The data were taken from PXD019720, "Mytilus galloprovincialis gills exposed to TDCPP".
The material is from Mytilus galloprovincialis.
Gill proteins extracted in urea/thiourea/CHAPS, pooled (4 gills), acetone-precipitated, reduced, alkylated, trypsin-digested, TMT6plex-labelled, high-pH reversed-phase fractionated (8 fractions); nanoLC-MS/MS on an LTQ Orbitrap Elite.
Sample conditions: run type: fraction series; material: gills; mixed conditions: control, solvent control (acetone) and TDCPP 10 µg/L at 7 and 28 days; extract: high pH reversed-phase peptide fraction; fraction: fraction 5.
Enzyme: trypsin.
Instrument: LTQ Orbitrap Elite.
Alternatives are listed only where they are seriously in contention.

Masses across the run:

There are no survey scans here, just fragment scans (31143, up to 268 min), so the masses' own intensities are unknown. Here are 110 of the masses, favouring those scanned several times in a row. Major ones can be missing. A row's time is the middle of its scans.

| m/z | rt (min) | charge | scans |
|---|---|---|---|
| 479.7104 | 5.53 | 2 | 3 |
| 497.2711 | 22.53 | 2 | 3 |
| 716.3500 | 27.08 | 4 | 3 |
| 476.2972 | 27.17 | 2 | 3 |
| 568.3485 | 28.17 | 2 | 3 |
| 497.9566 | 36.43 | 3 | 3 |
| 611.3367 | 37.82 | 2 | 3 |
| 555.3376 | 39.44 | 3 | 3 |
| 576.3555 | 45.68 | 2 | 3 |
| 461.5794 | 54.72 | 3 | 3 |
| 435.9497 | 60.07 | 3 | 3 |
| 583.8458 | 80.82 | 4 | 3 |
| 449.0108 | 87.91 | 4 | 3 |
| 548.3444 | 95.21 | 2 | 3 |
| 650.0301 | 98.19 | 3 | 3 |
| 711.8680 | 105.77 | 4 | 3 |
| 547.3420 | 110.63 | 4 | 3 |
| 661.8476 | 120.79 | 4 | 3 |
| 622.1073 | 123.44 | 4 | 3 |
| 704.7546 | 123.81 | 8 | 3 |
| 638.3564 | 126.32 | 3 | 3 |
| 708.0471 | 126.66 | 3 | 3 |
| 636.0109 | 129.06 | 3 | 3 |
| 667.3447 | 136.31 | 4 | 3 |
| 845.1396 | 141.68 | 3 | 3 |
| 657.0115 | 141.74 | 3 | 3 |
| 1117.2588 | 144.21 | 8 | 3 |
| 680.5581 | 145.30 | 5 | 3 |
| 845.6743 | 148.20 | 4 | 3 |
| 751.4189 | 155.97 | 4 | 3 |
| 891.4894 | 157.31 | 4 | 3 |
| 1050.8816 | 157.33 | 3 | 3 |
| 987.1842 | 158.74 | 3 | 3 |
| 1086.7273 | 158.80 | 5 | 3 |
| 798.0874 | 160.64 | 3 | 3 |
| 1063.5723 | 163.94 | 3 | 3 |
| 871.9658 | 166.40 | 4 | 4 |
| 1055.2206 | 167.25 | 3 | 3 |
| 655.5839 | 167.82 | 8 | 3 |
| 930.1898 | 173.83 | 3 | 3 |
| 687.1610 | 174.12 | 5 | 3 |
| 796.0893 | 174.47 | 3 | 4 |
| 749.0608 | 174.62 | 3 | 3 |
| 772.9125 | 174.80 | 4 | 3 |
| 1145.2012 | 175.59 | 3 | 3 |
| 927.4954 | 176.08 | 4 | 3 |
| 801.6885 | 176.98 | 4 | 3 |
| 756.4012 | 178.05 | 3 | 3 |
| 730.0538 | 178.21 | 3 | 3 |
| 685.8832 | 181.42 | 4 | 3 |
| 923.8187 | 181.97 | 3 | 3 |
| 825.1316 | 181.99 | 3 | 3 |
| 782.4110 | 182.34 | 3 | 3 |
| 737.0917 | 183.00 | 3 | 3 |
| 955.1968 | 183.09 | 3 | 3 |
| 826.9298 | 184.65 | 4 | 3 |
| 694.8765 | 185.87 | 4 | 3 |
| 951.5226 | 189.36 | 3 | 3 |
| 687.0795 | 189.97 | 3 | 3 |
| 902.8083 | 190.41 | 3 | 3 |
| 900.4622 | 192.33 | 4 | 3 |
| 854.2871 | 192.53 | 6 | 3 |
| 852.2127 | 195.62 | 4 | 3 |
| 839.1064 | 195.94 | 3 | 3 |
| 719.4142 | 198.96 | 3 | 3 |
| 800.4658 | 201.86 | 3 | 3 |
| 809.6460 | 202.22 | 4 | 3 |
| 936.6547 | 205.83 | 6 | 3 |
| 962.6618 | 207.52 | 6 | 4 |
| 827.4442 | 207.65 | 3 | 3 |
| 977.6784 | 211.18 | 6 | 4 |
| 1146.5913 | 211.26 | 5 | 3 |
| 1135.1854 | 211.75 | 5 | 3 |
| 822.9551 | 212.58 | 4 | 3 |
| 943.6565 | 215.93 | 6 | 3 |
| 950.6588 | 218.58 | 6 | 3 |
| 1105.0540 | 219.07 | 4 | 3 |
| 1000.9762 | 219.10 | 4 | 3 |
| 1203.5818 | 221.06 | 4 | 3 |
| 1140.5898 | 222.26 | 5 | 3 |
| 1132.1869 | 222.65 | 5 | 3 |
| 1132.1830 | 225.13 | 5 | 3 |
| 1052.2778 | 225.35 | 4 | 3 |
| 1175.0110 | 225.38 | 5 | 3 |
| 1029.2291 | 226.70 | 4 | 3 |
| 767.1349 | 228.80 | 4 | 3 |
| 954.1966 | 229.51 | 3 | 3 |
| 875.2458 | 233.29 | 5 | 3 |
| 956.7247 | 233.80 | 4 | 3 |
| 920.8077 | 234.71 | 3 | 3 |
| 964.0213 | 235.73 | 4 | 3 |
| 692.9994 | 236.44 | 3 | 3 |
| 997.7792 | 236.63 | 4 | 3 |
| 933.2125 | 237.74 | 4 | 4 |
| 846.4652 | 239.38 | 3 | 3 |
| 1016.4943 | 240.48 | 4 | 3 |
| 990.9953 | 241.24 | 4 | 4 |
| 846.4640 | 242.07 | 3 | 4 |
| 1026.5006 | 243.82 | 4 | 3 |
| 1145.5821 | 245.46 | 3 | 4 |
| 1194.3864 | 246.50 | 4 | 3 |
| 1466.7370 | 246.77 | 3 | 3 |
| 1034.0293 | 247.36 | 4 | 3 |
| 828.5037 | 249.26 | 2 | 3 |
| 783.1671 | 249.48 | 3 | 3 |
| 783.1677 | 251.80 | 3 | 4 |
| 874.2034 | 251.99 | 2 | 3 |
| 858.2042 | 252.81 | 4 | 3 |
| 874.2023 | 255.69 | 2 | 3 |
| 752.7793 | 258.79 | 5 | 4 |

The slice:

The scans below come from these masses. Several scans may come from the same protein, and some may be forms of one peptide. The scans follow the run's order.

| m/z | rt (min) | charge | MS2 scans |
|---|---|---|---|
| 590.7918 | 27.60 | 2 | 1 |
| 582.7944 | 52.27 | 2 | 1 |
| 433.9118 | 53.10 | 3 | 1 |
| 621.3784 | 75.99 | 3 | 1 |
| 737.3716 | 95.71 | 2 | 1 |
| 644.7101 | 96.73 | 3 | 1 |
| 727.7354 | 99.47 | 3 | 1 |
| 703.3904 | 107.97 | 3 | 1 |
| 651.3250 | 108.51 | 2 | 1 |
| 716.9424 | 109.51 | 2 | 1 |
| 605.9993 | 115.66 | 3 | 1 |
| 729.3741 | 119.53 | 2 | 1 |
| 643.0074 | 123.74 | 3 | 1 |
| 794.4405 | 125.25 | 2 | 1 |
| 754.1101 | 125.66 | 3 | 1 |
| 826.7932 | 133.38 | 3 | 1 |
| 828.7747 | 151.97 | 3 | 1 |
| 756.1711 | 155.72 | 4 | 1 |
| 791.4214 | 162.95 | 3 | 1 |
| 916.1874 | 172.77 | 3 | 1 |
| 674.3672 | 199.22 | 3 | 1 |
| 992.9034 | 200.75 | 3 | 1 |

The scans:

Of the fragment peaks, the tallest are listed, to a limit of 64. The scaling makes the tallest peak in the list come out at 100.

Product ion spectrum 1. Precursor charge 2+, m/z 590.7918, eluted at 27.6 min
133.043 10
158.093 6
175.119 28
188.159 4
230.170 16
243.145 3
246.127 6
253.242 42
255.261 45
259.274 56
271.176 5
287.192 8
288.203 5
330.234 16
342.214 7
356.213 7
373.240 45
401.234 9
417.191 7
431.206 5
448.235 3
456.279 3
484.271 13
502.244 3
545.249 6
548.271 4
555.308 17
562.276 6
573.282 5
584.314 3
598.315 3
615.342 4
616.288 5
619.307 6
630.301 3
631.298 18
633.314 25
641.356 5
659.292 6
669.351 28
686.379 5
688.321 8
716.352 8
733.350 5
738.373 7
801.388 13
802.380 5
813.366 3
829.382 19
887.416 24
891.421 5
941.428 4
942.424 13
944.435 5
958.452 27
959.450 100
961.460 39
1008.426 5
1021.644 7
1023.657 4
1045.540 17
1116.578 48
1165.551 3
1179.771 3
Best candidate: [TMT6plex]-GNM[Oxidation]ANC[Carbamidomethyl]IR
Confidence: confident, 99%
Protein: ADP/ATP translocase (MGAL_10B012675, A0A8B6GV47)
Annotation: 133.043 immonium C(cam), 158.093 y1-NH3, 175.119 y1, 230.170 cleaved tag, 271.176 y2-NH3, 287.192 b1, 288.203 y2, 373.240 a2, 401.234 b2, 431.206 y3-NH3, 448.235 y3, 484.271 b3-CH4SO, 545.249 y4-NH3, 548.271 b3, 555.308 b4-CH4SO, 562.276 y4, 616.288 y5-NH3, 619.307 b4, 633.314 y5, 669.351 b5-CH4SO, 716.352 y6-CH4SO, 733.350 b5, 829.382 b6-CH4SO

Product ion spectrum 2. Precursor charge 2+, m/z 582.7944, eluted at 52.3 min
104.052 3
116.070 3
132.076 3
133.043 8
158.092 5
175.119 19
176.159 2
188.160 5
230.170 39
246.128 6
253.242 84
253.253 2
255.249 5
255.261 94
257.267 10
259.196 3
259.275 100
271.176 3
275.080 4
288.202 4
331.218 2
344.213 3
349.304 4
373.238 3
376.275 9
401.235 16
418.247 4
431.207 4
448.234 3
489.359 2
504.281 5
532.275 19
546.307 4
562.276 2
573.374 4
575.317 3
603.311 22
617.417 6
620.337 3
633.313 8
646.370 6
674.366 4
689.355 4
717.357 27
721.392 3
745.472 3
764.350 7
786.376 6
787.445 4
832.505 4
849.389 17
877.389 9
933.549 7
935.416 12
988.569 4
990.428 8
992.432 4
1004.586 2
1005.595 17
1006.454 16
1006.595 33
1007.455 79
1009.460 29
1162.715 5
Compared with scan 1, this peptide measures about 15.99 Da lighter. Recurring here: that scan's b2, y1, y2, y3, y4 and y5. Shifted by that mass: that scan's b3 to 532.275, b4 to 603.311, b5 to 717.357.
Best candidate: [TMT6plex]-GNMANC[Carbamidomethyl]IR
Confidence: confident, 99%
Protein: ADP/ATP translocase (MGAL_10B012675, A0A8B6GV47)
Annotation: 104.052 immonium M, 133.043 immonium C(cam), 158.092 y1-NH3, 175.119 y1, 230.170 cleaved tag, 259.196 a1, 271.176 y2-NH3, 288.202 y2, 373.238 a2, 401.235 b2, 431.207 y3-NH3, 448.234 y3, 504.281 a3, 532.275 b3, 562.276 y4, 575.317 a4, 603.311 b4, 633.313 y5, 689.355 a5, 717.357 b5, 764.350 y6, 849.389 a6, 877.389 b6

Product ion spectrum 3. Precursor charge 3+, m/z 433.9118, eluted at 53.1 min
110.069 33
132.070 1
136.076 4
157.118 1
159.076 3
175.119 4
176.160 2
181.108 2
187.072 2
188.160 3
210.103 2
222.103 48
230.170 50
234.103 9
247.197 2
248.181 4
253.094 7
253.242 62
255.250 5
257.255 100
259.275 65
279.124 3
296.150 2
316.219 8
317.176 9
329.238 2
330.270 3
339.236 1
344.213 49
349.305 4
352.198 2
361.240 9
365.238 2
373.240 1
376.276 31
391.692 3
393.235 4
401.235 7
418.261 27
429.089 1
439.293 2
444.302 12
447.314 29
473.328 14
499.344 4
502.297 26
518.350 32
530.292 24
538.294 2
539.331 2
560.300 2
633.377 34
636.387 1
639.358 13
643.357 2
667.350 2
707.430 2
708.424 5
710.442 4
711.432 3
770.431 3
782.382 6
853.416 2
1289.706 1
Best candidate: [TMT6plex]-NWHDAAK[TMT6plex]
Confidence: confident, 99%
Protein: Perlucin-like protein (P86854)
Annotation: 230.170 cleaved tag, 316.219 a1, 344.213 b1, 376.276 y1, 391.692 b4 2+, 447.314 y2, 502.297 a2, 518.350 y3, 530.292 b2, 633.377 y4, 639.358 a3, 667.350 b3, 770.431 y5, 782.382 b4, 853.416 b5

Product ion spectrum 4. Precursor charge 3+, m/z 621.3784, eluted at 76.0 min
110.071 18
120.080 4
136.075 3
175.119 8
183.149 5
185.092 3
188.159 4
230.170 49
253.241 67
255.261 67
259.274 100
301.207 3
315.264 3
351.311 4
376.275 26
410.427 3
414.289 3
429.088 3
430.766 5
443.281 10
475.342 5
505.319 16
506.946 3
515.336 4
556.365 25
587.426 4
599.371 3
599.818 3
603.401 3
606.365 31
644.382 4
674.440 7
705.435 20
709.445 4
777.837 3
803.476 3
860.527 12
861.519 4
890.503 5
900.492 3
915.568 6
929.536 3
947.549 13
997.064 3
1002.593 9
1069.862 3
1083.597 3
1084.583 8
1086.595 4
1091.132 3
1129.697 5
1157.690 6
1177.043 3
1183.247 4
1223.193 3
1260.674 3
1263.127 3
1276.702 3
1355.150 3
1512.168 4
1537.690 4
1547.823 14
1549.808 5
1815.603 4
Best candidate: [TMT6plex]-K[TMT6plex]TGDSPIVTEK[TMT6plex]
Confidence: confident, 99%
Protein: Fibronectin type-III domain-containing protein (MGAL_10B092166, A0A8B6BZ99)
Annotation: 230.170 cleaved tag, 376.275 y1, 430.766 b4 2+, 505.319 y2, 587.426 b1, 606.365 y3, 705.435 y4, 860.527 b4, 915.568 y6, 929.536 b5-H2O, 947.549 b5, 1002.593 y7, 1129.697 a7, 1157.690 b7

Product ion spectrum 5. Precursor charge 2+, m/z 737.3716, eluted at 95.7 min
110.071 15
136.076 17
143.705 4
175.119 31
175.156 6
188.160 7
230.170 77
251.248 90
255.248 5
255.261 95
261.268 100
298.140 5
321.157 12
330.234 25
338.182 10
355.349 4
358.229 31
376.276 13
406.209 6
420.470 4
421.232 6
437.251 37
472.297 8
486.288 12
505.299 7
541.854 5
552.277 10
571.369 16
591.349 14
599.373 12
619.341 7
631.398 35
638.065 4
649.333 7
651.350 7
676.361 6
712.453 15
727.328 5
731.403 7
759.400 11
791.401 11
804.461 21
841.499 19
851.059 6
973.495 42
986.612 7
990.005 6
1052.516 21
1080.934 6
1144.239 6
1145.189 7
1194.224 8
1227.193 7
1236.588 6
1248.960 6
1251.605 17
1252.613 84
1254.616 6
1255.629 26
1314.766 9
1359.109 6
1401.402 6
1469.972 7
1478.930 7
Best candidate: [TMT6plex]-QFNGM[Oxidation]VDVYR
Confidence: confident, 99%
Protein: ADP/ATP translocase (MGAL_10B012675, A0A8B6GV47)
Annotation: 136.076 immonium Y, 175.119 y1, 230.170 cleaved tag, 321.157 y2-NH3, 330.234 a1, 338.182 y2, 358.229 b1, 437.251 y3, 505.299 b2, 552.277 y4, 591.349 a3, 619.341 b3, 651.350 y5, 676.361 b4, 759.400 b5-CH4SO, 791.401 y7-CH4SO, 973.495 b7-CH4SO, 1052.516 y9-CH4SO

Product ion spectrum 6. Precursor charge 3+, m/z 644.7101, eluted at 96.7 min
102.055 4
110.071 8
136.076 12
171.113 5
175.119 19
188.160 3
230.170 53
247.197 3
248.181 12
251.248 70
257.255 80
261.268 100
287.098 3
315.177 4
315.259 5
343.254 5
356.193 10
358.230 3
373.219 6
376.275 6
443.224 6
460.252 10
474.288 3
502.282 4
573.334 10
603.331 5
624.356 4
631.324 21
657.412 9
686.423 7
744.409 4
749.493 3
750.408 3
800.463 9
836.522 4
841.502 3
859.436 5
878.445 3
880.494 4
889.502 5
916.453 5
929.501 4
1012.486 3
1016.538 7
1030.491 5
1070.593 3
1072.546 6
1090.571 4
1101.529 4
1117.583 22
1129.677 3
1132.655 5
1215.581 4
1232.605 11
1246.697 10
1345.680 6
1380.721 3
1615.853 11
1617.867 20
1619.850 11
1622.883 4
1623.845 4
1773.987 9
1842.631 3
Best candidate: [TMT6plex]-K[TMT6plex]IDTSENLISPTR
Confidence: confident, 99%
Protein: FYVE, RhoGEF and PH domain containing 1 (MGAL_10B003042, A0A8B6EZ97)
Annotation: 102.055 immonium E, 175.119 y1, 230.170 cleaved tag, 356.193 y3-NH3, 373.219 y3, 443.224 y4-NH3, 460.252 y4, 573.334 y5, 686.423 y6, 800.463 y7, 929.501 y8, 1016.538 y9, 1117.583 y10, 1132.655 b6, 1215.581 y11-NH3, 1232.605 y11, 1246.697 b7, 1345.680 y12

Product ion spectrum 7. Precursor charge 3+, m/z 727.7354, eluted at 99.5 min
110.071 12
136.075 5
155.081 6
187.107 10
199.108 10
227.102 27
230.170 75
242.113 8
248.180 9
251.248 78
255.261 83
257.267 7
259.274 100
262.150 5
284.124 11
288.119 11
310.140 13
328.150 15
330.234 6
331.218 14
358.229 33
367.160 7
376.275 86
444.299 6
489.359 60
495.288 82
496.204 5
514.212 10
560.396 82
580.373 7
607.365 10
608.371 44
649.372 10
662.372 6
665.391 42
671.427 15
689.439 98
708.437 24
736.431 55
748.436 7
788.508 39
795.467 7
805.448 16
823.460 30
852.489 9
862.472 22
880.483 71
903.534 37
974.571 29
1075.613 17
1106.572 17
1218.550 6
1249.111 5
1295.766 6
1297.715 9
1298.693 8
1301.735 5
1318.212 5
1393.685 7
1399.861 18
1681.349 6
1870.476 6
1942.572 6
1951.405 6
Best candidate: [TMT6plex]-QHLGASGPETADVEALK[TMT6plex]
Confidence: confident, 99%
Protein: c-Myc-binding protein (MGAL_10B092677, A0A8B6GPL4)
Annotation: 110.071 immonium H, 155.081 GP internal, 199.108 PE-CO internal, 227.102 PE internal, 230.170 cleaved tag, 242.113 SGP internal, 284.124 GPE internal, 288.119 TAD internal, 310.140 PET-H2O internal, 328.150 PET internal, 330.234 a1, 358.229 b1, 376.275 y1, 489.359 y2, 495.288 b2, 514.212 PETAD internal, 560.396 y3, 580.373 a3, 608.371 b3, 665.391 b4, 671.427 y4-H2O, 689.439 y4, 708.437 a5, 736.431 b5, 788.508 y5, 795.467 a6, 805.448 b6-H2O, 823.460 b6, 852.489 a7, 862.472 b7-H2O, 880.483 b7, 903.534 y6, 974.571 y7, 1075.613 y8, 1106.572 b9, 1393.685 b12

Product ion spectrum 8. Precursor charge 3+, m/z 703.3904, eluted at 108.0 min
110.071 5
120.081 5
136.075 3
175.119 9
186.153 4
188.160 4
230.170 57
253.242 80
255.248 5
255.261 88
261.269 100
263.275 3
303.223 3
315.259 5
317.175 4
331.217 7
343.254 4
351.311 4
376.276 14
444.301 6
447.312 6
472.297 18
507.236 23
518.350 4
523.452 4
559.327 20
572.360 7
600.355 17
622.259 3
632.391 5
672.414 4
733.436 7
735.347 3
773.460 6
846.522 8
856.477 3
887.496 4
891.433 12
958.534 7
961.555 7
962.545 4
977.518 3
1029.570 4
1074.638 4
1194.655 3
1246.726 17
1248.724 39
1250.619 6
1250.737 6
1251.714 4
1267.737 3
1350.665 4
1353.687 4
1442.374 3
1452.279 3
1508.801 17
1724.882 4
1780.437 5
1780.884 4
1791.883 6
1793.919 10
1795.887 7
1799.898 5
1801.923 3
Best candidate: [TMT6plex]-LEQPYK[TMT6plex]GVIDC[Carbamidomethyl]TAR
Confidence: confident, 99%
Protein: ADP/ATP translocase (MGAL_10B012675, A0A8B6GV47)
Annotation: 136.075 immonium Y, 175.119 y1, 230.170 cleaved tag, 315.259 a1, 343.254 b1, 444.301 a2, 472.297 b2, 507.236 y4, 572.360 a3, 600.355 b3, 622.259 y5, 735.347 y6, 891.433 y8, 1508.801 y11

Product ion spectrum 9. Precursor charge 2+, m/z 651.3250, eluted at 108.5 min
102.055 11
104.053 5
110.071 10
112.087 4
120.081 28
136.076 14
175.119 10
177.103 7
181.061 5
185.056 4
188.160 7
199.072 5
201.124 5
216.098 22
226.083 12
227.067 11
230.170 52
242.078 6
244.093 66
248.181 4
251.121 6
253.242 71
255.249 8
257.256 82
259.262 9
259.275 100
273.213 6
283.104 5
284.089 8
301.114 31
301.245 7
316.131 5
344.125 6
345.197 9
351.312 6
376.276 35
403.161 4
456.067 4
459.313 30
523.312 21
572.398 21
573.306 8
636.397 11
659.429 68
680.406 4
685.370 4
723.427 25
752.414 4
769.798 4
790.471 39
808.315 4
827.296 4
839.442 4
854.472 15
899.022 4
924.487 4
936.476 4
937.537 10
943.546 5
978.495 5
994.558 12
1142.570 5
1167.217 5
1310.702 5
Best candidate: NEGFMSLM[Oxidation]K[TMT6plex]
Confidence: confident, 99%
Protein: ADP/ATP translocase (MGAL_10B012675, A0A8B6GV47)
Annotation: 102.055 immonium E, 104.053 immonium M, 120.081 immonium F, 216.098 a2, 226.083 b2-H2O, 227.067 b2-NH3, 230.170 cleaved tag, 244.093 b2, 283.104 b3-H2O, 284.089 b3-NH3, 301.114 b3, 376.276 y1, 459.313 y2-CH4SO, 523.312 y2, 572.398 y3-CH4SO, 636.397 y3, 659.429 y4-CH4SO, 723.427 y4, 790.471 y5-CH4SO, 854.472 y5, 937.537 y6-CH4SO, 994.558 y7-CH4SO

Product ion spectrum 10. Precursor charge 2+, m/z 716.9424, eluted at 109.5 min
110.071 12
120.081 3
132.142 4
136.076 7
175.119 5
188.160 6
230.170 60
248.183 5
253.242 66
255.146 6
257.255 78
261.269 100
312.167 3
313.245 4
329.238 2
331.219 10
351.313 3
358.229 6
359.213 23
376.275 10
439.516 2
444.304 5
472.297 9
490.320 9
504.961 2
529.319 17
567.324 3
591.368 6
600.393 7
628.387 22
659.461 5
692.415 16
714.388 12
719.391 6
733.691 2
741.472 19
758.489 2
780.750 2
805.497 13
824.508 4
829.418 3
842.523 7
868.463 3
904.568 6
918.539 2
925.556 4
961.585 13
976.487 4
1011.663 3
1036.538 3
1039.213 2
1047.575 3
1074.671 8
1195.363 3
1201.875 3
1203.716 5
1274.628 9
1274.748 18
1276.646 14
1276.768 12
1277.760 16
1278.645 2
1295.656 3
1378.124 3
Best candidate: [TMT6plex]-EIGVLTTNK[TMT6plex]
Confidence: confident, 99%
Protein: Abl interactor (MGAL_10B054281, A0A8B6D7N6)
Annotation: 230.170 cleaved tag, 331.219 a1, 359.213 b1, 376.275 y1, 444.304 a2, 472.297 b2, 490.320 y2, 529.319 b3, 591.368 y3, 600.393 a4, 628.387 b4, 692.415 y4, 741.472 b5, 805.497 y5, 824.508 b6-H2O, 842.523 b6, 904.568 y6, 925.556 b7-H2O, 961.585 y7, 1074.671 y8

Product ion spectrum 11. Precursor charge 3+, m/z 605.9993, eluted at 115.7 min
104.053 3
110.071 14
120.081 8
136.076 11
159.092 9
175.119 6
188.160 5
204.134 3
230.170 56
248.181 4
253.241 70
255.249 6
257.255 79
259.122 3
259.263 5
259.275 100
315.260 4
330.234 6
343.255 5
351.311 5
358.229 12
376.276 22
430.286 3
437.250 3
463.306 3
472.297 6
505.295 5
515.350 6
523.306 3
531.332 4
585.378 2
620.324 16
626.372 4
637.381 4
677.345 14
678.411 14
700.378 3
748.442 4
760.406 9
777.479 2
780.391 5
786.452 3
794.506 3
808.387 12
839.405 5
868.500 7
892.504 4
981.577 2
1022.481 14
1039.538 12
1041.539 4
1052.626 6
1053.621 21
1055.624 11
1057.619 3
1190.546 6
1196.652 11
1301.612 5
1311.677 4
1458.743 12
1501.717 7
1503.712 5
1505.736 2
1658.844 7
Best candidate: [TMT6plex]-QFN[Deamidated]GMVDVYRK[TMT6plex]
Confidence: confident, 99%
Protein: ADP/ATP translocase (MGAL_10B012675, A0A8B6GV47)
Annotation: 104.053 immonium M, 120.081 immonium F, 136.076 immonium Y, 230.170 cleaved tag, 330.234 a1, 358.229 b1, 376.276 y1, 505.295 b2, 515.350 y2-NH3, 620.324 b3, 677.345 b4, 678.411 y3-NH3, 777.479 y4-NH3, 780.391 a5, 794.506 y4, 808.387 b5, 892.504 y5-NH3, 1022.481 b7

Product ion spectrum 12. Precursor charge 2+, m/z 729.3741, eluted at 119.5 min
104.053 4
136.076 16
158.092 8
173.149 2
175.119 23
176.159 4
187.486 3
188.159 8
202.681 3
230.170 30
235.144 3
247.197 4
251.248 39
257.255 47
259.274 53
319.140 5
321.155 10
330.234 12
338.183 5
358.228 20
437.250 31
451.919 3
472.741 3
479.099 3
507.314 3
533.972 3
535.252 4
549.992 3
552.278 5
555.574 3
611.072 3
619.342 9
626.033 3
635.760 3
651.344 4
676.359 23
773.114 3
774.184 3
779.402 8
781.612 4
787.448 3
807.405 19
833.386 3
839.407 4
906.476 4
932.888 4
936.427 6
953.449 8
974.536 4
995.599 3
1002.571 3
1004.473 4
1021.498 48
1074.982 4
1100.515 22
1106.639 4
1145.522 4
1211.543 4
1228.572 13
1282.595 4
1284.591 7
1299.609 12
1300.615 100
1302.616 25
Against scan 5, this peptide measures about 15.99 Da lighter. The peaks in common include that scan's b1, b3, b4, y1, y2, y3, y4 and y5.
Best candidate: [TMT6plex]-QFNGMVDVYR
Confidence: confident, 99%
Protein: ADP/ATP translocase (MGAL_10B012675, A0A8B6GV47)
Annotation: 104.053 immonium M, 136.076 immonium Y, 158.092 y1-NH3, 175.119 y1, 230.170 cleaved tag, 319.140 FNG internal, 321.155 y2-NH3, 330.234 a1, 338.183 y2, 358.228 b1, 437.250 y3, 535.252 y4-NH3, 552.278 y4, 619.342 b3, 651.344 y5, 676.359 b4, 779.402 a5, 807.405 b5, 839.407 y7, 906.476 b6, 936.427 y8-NH3, 953.449 y8, 1004.473 b7-NH3, 1021.498 b7, 1100.515 y9

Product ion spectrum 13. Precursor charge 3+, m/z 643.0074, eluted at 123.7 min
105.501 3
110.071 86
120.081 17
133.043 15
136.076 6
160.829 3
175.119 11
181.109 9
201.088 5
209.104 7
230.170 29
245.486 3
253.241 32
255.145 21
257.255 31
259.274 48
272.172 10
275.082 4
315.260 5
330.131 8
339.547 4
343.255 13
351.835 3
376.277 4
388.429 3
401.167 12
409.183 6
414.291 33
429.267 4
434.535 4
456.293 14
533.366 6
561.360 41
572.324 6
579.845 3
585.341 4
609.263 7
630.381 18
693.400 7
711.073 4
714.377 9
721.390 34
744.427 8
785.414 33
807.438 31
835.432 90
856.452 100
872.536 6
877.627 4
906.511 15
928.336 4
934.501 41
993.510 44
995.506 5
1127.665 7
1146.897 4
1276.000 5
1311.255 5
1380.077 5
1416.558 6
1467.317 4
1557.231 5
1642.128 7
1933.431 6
Best candidate: [TMT6plex]-LAFC[Carbamidomethyl]NVHAAEEALPR
Confidence: confident, 99%
Protein: Glycerol-3-phosphate dehydrogenase (MGAL_10B063927, A0A8B6FJG6)
Annotation: 110.071 immonium H, 120.081 immonium F, 133.043 immonium C(cam), 175.119 y1, 181.109 HA-CO internal, 201.088 AE internal, 209.104 HA internal, 230.170 cleaved tag, 255.145 y2-NH3, 272.172 y2, 275.082 C[Carbamidomethyl]N internal, 315.260 a1, 330.131 AEE internal, 343.255 b1, 401.167 AAEE internal, 409.183 HAAE internal, 414.291 b2, 456.293 y4, 533.366 a3, 561.360 b3, 585.341 y5, 714.377 y6, 721.390 b4, 785.414 y7, 807.438 a5, 835.432 b5, 856.452 y8, 906.511 a6, 934.501 b6, 993.510 y9

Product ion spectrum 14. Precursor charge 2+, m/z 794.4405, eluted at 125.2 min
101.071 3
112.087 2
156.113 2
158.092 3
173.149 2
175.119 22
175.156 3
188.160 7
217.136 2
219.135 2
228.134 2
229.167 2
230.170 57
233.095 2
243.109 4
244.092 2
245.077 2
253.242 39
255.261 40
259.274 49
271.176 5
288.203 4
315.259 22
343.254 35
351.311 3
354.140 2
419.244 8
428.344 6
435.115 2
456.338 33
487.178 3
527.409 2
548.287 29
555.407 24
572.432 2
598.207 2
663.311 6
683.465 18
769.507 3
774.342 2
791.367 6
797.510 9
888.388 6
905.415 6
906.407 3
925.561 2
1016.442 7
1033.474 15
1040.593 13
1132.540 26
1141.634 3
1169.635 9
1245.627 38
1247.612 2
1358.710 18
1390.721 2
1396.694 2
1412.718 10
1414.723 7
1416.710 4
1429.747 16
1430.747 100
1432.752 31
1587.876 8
Best candidate: [TMT6plex]-LLVQNQDEMLR
Confidence: confident, 99%
Protein: ADP/ATP translocase (MGAL_10B012675, A0A8B6GV47)
Annotation: 101.071 immonium Q, 112.087 immonium R-NH3, 158.092 y1-NH3, 175.119 y1, 228.134 VQ internal, 230.170 cleaved tag, 243.109 QN internal, 244.092 QD internal, 245.077 DE internal, 271.176 y2-NH3, 288.203 y2, 315.259 a1, 343.254 b1, 419.244 y3, 428.344 a2, 456.338 b2, 487.178 NQDE internal, 527.409 a3, 548.287 y4, 555.407 b3, 663.311 y5, 683.465 b4, 769.507 a5, 774.342 y6-NH3, 791.367 y6, 797.510 b5, 888.388 y7-NH3, 905.415 y7, 925.561 b6, 1016.442 y8-NH3, 1033.474 y8, 1040.593 b7, 1132.540 y9, 1141.634 a8, 1169.635 b8, 1245.627 y10, 1587.876 precursor

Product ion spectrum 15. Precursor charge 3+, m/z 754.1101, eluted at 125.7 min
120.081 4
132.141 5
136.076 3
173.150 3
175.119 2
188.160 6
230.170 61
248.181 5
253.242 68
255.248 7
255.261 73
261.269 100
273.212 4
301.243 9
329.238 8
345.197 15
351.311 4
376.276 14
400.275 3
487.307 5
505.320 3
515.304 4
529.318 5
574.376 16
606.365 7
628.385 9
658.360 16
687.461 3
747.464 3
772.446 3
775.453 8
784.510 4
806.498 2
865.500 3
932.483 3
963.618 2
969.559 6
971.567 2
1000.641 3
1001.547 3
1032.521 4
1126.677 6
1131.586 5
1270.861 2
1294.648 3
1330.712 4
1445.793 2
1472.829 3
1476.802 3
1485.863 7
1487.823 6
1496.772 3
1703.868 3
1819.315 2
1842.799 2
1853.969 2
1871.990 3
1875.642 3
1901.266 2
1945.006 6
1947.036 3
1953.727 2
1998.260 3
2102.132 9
Best candidate: [TMT6plex]-N[Deamidated]GIIFPEQAEK[TMT6plex]PTK[TMT6plex]
Confidence: fairly confident, 85%
Protein: Abl interactor (MGAL_10B054281, A0A8B6D7N6)
Annotation: 120.081 immonium F, 230.170 cleaved tag, 345.197 b1, 376.276 y1, 487.307 a3, 515.304 b3, 574.376 y3, 628.385 b4, 747.464 a5, 775.453 b5, 1001.547 b7, 1485.863 y9

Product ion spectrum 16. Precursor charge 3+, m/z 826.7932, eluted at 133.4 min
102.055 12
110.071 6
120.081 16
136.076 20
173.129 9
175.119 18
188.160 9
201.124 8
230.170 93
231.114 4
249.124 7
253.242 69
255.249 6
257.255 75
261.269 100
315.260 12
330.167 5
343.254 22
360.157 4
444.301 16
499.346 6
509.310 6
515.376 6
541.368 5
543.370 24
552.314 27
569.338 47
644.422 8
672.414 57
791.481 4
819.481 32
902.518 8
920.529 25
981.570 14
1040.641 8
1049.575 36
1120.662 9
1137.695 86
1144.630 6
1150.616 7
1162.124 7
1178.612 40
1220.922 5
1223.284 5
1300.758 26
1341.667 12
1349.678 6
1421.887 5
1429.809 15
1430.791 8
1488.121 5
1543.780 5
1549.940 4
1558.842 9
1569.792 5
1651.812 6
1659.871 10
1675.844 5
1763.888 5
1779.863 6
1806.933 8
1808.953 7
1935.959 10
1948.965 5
Best candidate: [TMT6plex]-LTVEFTEEYPNK[TMT6plex]PPTVR
Confidence: confident, 99%
Protein: E2 ubiquitin-conjugating enzyme (MGAL_10B035681, A0A8B6HS51)
Annotation: 102.055 immonium E, 120.081 immonium F, 136.076 immonium Y, 173.129 TV-CO internal, 175.119 y1, 201.124 TV internal, 230.170 cleaved tag, 231.114 FT-H2O internal, 249.124 FT internal, 315.260 a1, 330.167 TVE internal, 343.254 b1, 444.301 b2, 515.376 a3, 543.370 b3, 552.314 y5-NH3, 569.338 y5, 644.422 a4, 672.414 b4, 791.481 a5, 819.481 b5, 902.518 b6-H2O, 920.529 b6, 1040.641 y7, 1049.575 b7, 1120.662 y8-NH3, 1137.695 y8, 1150.616 a8, 1178.612 b8, 1300.758 y9, 1341.667 b9, 1429.809 y10, 1558.842 y11

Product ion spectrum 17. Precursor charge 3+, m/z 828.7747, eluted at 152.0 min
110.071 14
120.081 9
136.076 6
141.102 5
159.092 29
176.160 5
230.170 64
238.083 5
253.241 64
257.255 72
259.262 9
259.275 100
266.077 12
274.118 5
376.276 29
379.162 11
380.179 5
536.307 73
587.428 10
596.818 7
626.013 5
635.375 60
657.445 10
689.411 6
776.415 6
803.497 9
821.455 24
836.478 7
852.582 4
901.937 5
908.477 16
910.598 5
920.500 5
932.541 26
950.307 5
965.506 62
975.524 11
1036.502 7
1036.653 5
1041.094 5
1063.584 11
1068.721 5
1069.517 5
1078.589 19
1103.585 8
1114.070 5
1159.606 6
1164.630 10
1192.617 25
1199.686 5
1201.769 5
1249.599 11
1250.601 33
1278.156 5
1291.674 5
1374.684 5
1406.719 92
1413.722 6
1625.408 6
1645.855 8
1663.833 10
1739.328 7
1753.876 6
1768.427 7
Best candidate: [TMT6plex]-K[TMT6plex]SEEMEVDIGSWVC[Carbamidomethyl]K[TMT6plex]
Confidence: confident, 99%
Protein: mitogen-activated protein kinase kinase (MGAL_10B007939, A0A8B6CWY2)
Annotation: 159.092 immonium W, 230.170 cleaved tag, 274.118 SW internal, 376.276 y1, 536.307 y2, 587.428 b1, 596.818 b6 2+, 635.375 y3, 803.497 b3, 821.455 y4, 908.477 y5, 932.541 b4, 965.506 y6, 1063.584 b5, 1078.589 y7, 1164.630 a6, 1192.617 b6, 1291.674 b7, 1406.719 b8, 1645.855 b11-H2O, 1663.833 b11

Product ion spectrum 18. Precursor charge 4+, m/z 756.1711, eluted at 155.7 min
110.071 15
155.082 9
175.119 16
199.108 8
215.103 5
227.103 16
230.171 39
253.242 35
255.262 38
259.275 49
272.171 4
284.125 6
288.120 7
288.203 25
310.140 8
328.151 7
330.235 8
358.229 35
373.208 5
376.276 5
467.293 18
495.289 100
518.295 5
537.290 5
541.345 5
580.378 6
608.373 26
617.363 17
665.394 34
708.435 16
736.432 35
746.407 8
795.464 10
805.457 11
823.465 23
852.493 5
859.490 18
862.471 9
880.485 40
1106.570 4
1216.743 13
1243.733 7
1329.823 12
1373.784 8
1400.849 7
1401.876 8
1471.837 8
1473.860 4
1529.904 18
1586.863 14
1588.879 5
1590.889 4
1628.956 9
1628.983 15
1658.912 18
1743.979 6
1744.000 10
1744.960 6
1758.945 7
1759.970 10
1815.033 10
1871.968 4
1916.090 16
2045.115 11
Compared with scan 7, this peptide measures about 840.47 Da heavier. Recurring here: scan 7's b1, b2, b3, b4, b5, b6, b7 and b9. Moved by the same mass: that scan's y1 to 1216.743 (y8 here), y2 to 1329.823 (y9 here), y4 to 1529.904 (y11 here), y5 to 1628.983 (y12 here), y6 to 1744.000 (y13 here).
Best candidate: [TMT6plex]-QHLGASGPETADVEALK[TMT6plex]LEVTELR
Confidence: confident, 99%
Protein: c-Myc-binding protein (MGAL_10B092677, A0A8B6GPL4)
Annotation: 110.071 immonium H, 155.082 GP internal, 175.119 y1, 199.108 PE-CO internal, 215.103 DV internal, 227.103 PE internal, 230.171 cleaved tag, 284.125 GPE internal, 288.120 TAD internal, 288.203 y2, 310.140 PET-H2O internal, 328.151 PET internal, 330.235 a1, 358.229 b1, 467.293 a2, 495.289 b2, 518.295 y4, 580.378 a3, 608.373 b3, 617.363 y5, 665.394 b4, 708.435 a5, 736.432 b5, 746.407 y6, 795.464 a6, 805.457 b6-H2O, 823.465 b6, 852.493 a7, 859.490 y7, 862.471 b7-H2O, 880.485 b7, 1106.570 b9, 1216.743 y8, 1329.823 y9, 1529.904 y11, 1628.983 y12, 1744.000 y13, 1815.033 y14, 1916.090 y15, 2045.115 y16

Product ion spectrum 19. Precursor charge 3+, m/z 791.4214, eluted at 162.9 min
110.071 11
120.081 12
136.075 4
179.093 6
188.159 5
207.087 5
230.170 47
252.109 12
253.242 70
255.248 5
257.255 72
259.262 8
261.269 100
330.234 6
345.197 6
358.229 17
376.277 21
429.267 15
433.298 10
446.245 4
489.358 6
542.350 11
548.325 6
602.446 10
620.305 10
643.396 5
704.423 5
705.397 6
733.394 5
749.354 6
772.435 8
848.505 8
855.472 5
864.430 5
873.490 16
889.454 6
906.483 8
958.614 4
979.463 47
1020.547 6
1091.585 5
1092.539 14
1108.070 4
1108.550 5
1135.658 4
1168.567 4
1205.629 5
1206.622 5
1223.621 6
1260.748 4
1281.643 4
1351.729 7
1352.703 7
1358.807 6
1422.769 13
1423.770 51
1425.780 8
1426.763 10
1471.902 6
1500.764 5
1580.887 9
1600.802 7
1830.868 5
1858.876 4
Best candidate: [TMT6plex]-QAITETFALFDSDRDGK[TMT6plex]
Confidence: confident, 99%
Protein: Calmodulin (MGAL_10B081745, A0A8B6DEW6)
Annotation: 120.081 immonium F, 230.170 cleaved tag, 330.234 a1, 358.229 b1, 376.277 y1, 429.267 b2, 433.298 y2, 542.350 b3, 548.325 y3, 643.396 b4, 704.423 y4, 772.435 b5, 855.472 b6-H2O, 873.490 b6, 889.454 y6-NH3, 906.483 y6, 1020.547 b7, 1091.585 b8, 1168.567 y8, 1281.643 y9, 1351.729 b10, 1352.703 y10, 1600.802 y12

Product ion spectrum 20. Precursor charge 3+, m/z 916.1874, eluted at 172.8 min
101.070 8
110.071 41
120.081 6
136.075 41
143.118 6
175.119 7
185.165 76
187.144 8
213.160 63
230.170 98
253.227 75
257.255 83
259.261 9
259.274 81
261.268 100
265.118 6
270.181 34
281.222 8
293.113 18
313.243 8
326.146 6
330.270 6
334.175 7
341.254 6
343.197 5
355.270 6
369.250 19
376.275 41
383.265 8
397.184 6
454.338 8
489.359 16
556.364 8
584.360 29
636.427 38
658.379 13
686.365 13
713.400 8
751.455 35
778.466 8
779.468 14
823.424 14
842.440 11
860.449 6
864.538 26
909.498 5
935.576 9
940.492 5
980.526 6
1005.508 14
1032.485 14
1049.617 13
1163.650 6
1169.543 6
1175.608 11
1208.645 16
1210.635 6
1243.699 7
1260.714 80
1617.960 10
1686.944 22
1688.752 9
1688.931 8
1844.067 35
Best candidate: VLVGLYEEPEK[TMT6plex]PNNALDFLK[TMT6plex]
Confidence: confident, 98%
Protein: c-Myc-binding protein (MGAL_10B092677, A0A8B6GPL4)
Annotation: 120.081 immonium F, 136.075 immonium Y, 185.165 a2, 213.160 b2, 230.170 cleaved tag, 270.181 LVG internal, 326.146 PNN internal, 334.175 GLY internal, 341.254 a4, 369.250 b4, 376.275 y1, 383.265 LVGL internal, 397.184 PNNA internal, 489.359 y2, 584.360 PEK[TMT6plex] internal, 636.427 y3, 713.400 EPEK[TMT6plex] internal, 751.455 y4, 864.538 y5, 909.498 PEK[TMT6plex]PNN internal, 935.576 y6, 1049.617 y7, 1260.714 y9, 1617.960 y10, 1844.067 y12

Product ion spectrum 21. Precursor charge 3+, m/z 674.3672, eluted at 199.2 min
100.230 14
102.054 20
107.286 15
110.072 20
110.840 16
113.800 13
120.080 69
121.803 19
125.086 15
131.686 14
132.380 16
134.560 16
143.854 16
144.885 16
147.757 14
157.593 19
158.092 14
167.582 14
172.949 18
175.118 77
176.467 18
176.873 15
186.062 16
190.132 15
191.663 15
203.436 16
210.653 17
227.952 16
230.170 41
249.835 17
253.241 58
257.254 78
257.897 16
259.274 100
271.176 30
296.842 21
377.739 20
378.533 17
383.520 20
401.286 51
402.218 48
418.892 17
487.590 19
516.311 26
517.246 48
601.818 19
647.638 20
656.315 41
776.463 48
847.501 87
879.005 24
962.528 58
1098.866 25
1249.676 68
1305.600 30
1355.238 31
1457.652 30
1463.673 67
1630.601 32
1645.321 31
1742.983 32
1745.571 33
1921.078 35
Best candidate: [TMT6plex]-GDDRVSSIDAFLDLIR
Confidence: confident, 99%
Protein: Amino acid transporter (MGAL_10B027550, A0A8B6ELF1)
Annotation: 120.080 immonium F, 158.092 y1-NH3, 175.118 y1, 230.170 cleaved tag, 271.176 y2-NH3, 401.286 y3, 402.218 b2, 516.311 y4, 517.246 b3, 656.315 b4-NH3, 776.463 y6, 847.501 y7, 962.528 y8, 1249.676 y11

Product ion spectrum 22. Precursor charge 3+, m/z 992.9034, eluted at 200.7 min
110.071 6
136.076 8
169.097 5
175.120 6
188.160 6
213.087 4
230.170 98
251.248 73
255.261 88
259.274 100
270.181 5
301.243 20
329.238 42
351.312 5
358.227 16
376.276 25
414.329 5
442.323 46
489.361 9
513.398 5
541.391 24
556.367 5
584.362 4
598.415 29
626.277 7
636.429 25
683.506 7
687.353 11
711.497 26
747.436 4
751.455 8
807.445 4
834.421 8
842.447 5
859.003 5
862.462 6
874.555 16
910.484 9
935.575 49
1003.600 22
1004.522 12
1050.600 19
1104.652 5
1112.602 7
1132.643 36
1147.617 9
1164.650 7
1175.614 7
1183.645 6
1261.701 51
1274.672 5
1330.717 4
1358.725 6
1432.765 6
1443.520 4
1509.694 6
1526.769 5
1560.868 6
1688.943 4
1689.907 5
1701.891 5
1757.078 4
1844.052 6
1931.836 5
Against scan 20, this peptide measures about 230.15 Da heavier. Recurring here: scan 20's y1, y2, y3, y4 and y6.
Best candidate: [TMT6plex]-VLVGLYEEPEK[TMT6plex]PNN[Deamidated]ALDFLK[TMT6plex]
Confidence: confident, 98%
Protein: c-Myc-binding protein (MGAL_10B092677, A0A8B6GPL4)
Annotation: 136.076 immonium Y, 230.170 cleaved tag, 270.181 LVG internal, 301.243 a1, 329.238 b1, 376.276 y1, 414.329 a2, 442.323 b2, 489.361 y2, 513.398 a3, 541.391 b3, 584.362 PEK[TMT6plex] internal, 598.415 b4, 626.277 PNN[Deamidated]ALD internal, 636.429 y3, 683.506 a5, 711.497 b5, 751.455 y4, 874.555 b6, 910.484 PEK[TMT6plex]PNN[Deamidated] internal, 935.575 y6, 1003.600 b7, 1050.600 y7, 1104.652 a8, 1132.643 b8, 1147.617 y8-NH3, 1164.650 y8, 1261.701 y9

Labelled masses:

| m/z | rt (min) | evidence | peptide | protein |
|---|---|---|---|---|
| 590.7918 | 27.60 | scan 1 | [TMT6plex]-GNM[Oxidation]ANC[Carbamidomethyl]IR | ADP/ATP translocase (A0A8B6GV47) |
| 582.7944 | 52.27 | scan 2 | [TMT6plex]-GNMANC[Carbamidomethyl]IR | ADP/ATP translocase (A0A8B6GV47) |
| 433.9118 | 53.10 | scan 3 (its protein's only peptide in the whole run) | [TMT6plex]-NWHDAAK[TMT6plex] | Perlucin-like protein (P86854) (rests on one peptide) |
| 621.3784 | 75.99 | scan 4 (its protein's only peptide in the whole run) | [TMT6plex]-K[TMT6plex]TGDSPIVTEK[TMT6plex] | Fibronectin type-III domain-containing protein (A0A8B6BZ99) (rests on one peptide) |
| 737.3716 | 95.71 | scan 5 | [TMT6plex]-QFNGM[Oxidation]VDVYR | ADP/ATP translocase (A0A8B6GV47) |
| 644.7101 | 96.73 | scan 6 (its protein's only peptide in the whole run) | [TMT6plex]-K[TMT6plex]IDTSENLISPTR | FYVE, RhoGEF and PH domain containing 1 (A0A8B6EZ97) (rests on one peptide) |
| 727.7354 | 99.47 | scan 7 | [TMT6plex]-QHLGASGPETADVEALK[TMT6plex] | c-Myc-binding protein (A0A8B6GPL4) |
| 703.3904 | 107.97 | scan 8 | [TMT6plex]-LEQPYK[TMT6plex]GVIDC[Carbamidomethyl]TAR | ADP/ATP translocase (A0A8B6GV47) |
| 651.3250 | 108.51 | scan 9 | NEGFMSLM[Oxidation]K[TMT6plex] | ADP/ATP translocase (A0A8B6GV47) |
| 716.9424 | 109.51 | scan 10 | [TMT6plex]-EIGVLTTNK[TMT6plex] | Abl interactor (A0A8B6D7N6) |
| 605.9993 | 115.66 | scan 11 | [TMT6plex]-QFN[Deamidated]GMVDVYRK[TMT6plex] | ADP/ATP translocase (A0A8B6GV47) |
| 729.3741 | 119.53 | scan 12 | [TMT6plex]-QFNGMVDVYR | ADP/ATP translocase (A0A8B6GV47) |
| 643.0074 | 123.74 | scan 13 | [TMT6plex]-LAFC[Carbamidomethyl]NVHAAEEALPR | Glycerol-3-phosphate dehydrogenase (A0A8B6FJG6) |
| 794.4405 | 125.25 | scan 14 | [TMT6plex]-LLVQNQDEMLR | ADP/ATP translocase (A0A8B6GV47) |
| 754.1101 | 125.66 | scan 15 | [TMT6plex]-N[Deamidated]GIIFPEQAEK[TMT6plex]PTK[TMT6plex] | Abl interactor (A0A8B6D7N6) |
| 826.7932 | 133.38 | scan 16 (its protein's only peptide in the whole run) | [TMT6plex]-LTVEFTEEYPNK[TMT6plex]PPTVR | E2 ubiquitin-conjugating enzyme (A0A8B6HS51) (rests on one peptide) |
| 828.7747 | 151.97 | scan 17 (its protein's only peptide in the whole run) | [TMT6plex]-K[TMT6plex]SEEMEVDIGSWVC[Carbamidomethyl]K[TMT6plex] | mitogen-activated protein kinase kinase (A0A8B6CWY2) (rests on one peptide) |
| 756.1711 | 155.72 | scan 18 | [TMT6plex]-QHLGASGPETADVEALK[TMT6plex]LEVTELR | c-Myc-binding protein (A0A8B6GPL4) |
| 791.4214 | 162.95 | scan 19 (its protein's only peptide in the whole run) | [TMT6plex]-QAITETFALFDSDRDGK[TMT6plex] | Calmodulin (A0A8B6DEW6) (rests on one peptide) |
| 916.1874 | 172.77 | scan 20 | VLVGLYEEPEK[TMT6plex]PNNALDFLK[TMT6plex] | c-Myc-binding protein (A0A8B6GPL4) |
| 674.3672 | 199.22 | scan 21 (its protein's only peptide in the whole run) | [TMT6plex]-GDDRVSSIDAFLDLIR | Amino acid transporter (A0A8B6ELF1) (rests on one peptide) |
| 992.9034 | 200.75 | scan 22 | [TMT6plex]-VLVGLYEEPEK[TMT6plex]PNN[Deamidated]ALDFLK[TMT6plex] | c-Myc-binding protein (A0A8B6GPL4) |

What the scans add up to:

- Scans 1, 2, 5, 8, 9, 11, 12 and 14: 6 peptides of ADP/ATP translocase (MGAL_10B012675, A0A8B6GV47). These scans cover residues 33-43, 47-60, 73-80, 153-163 and 260-268 of its 303 residues.
- Scans 7, 18, 20 and 22: 3 peptides of c-Myc-binding protein (MGAL_10B092677, A0A8B6GPL4). These scans cover residues 28-71 of its 126 residues.
- Scans 10 and 15: 2 peptides of Abl interactor (MGAL_10B054281, A0A8B6D7N6). These scans cover residues 73-81 and 91-104 of its 390 residues.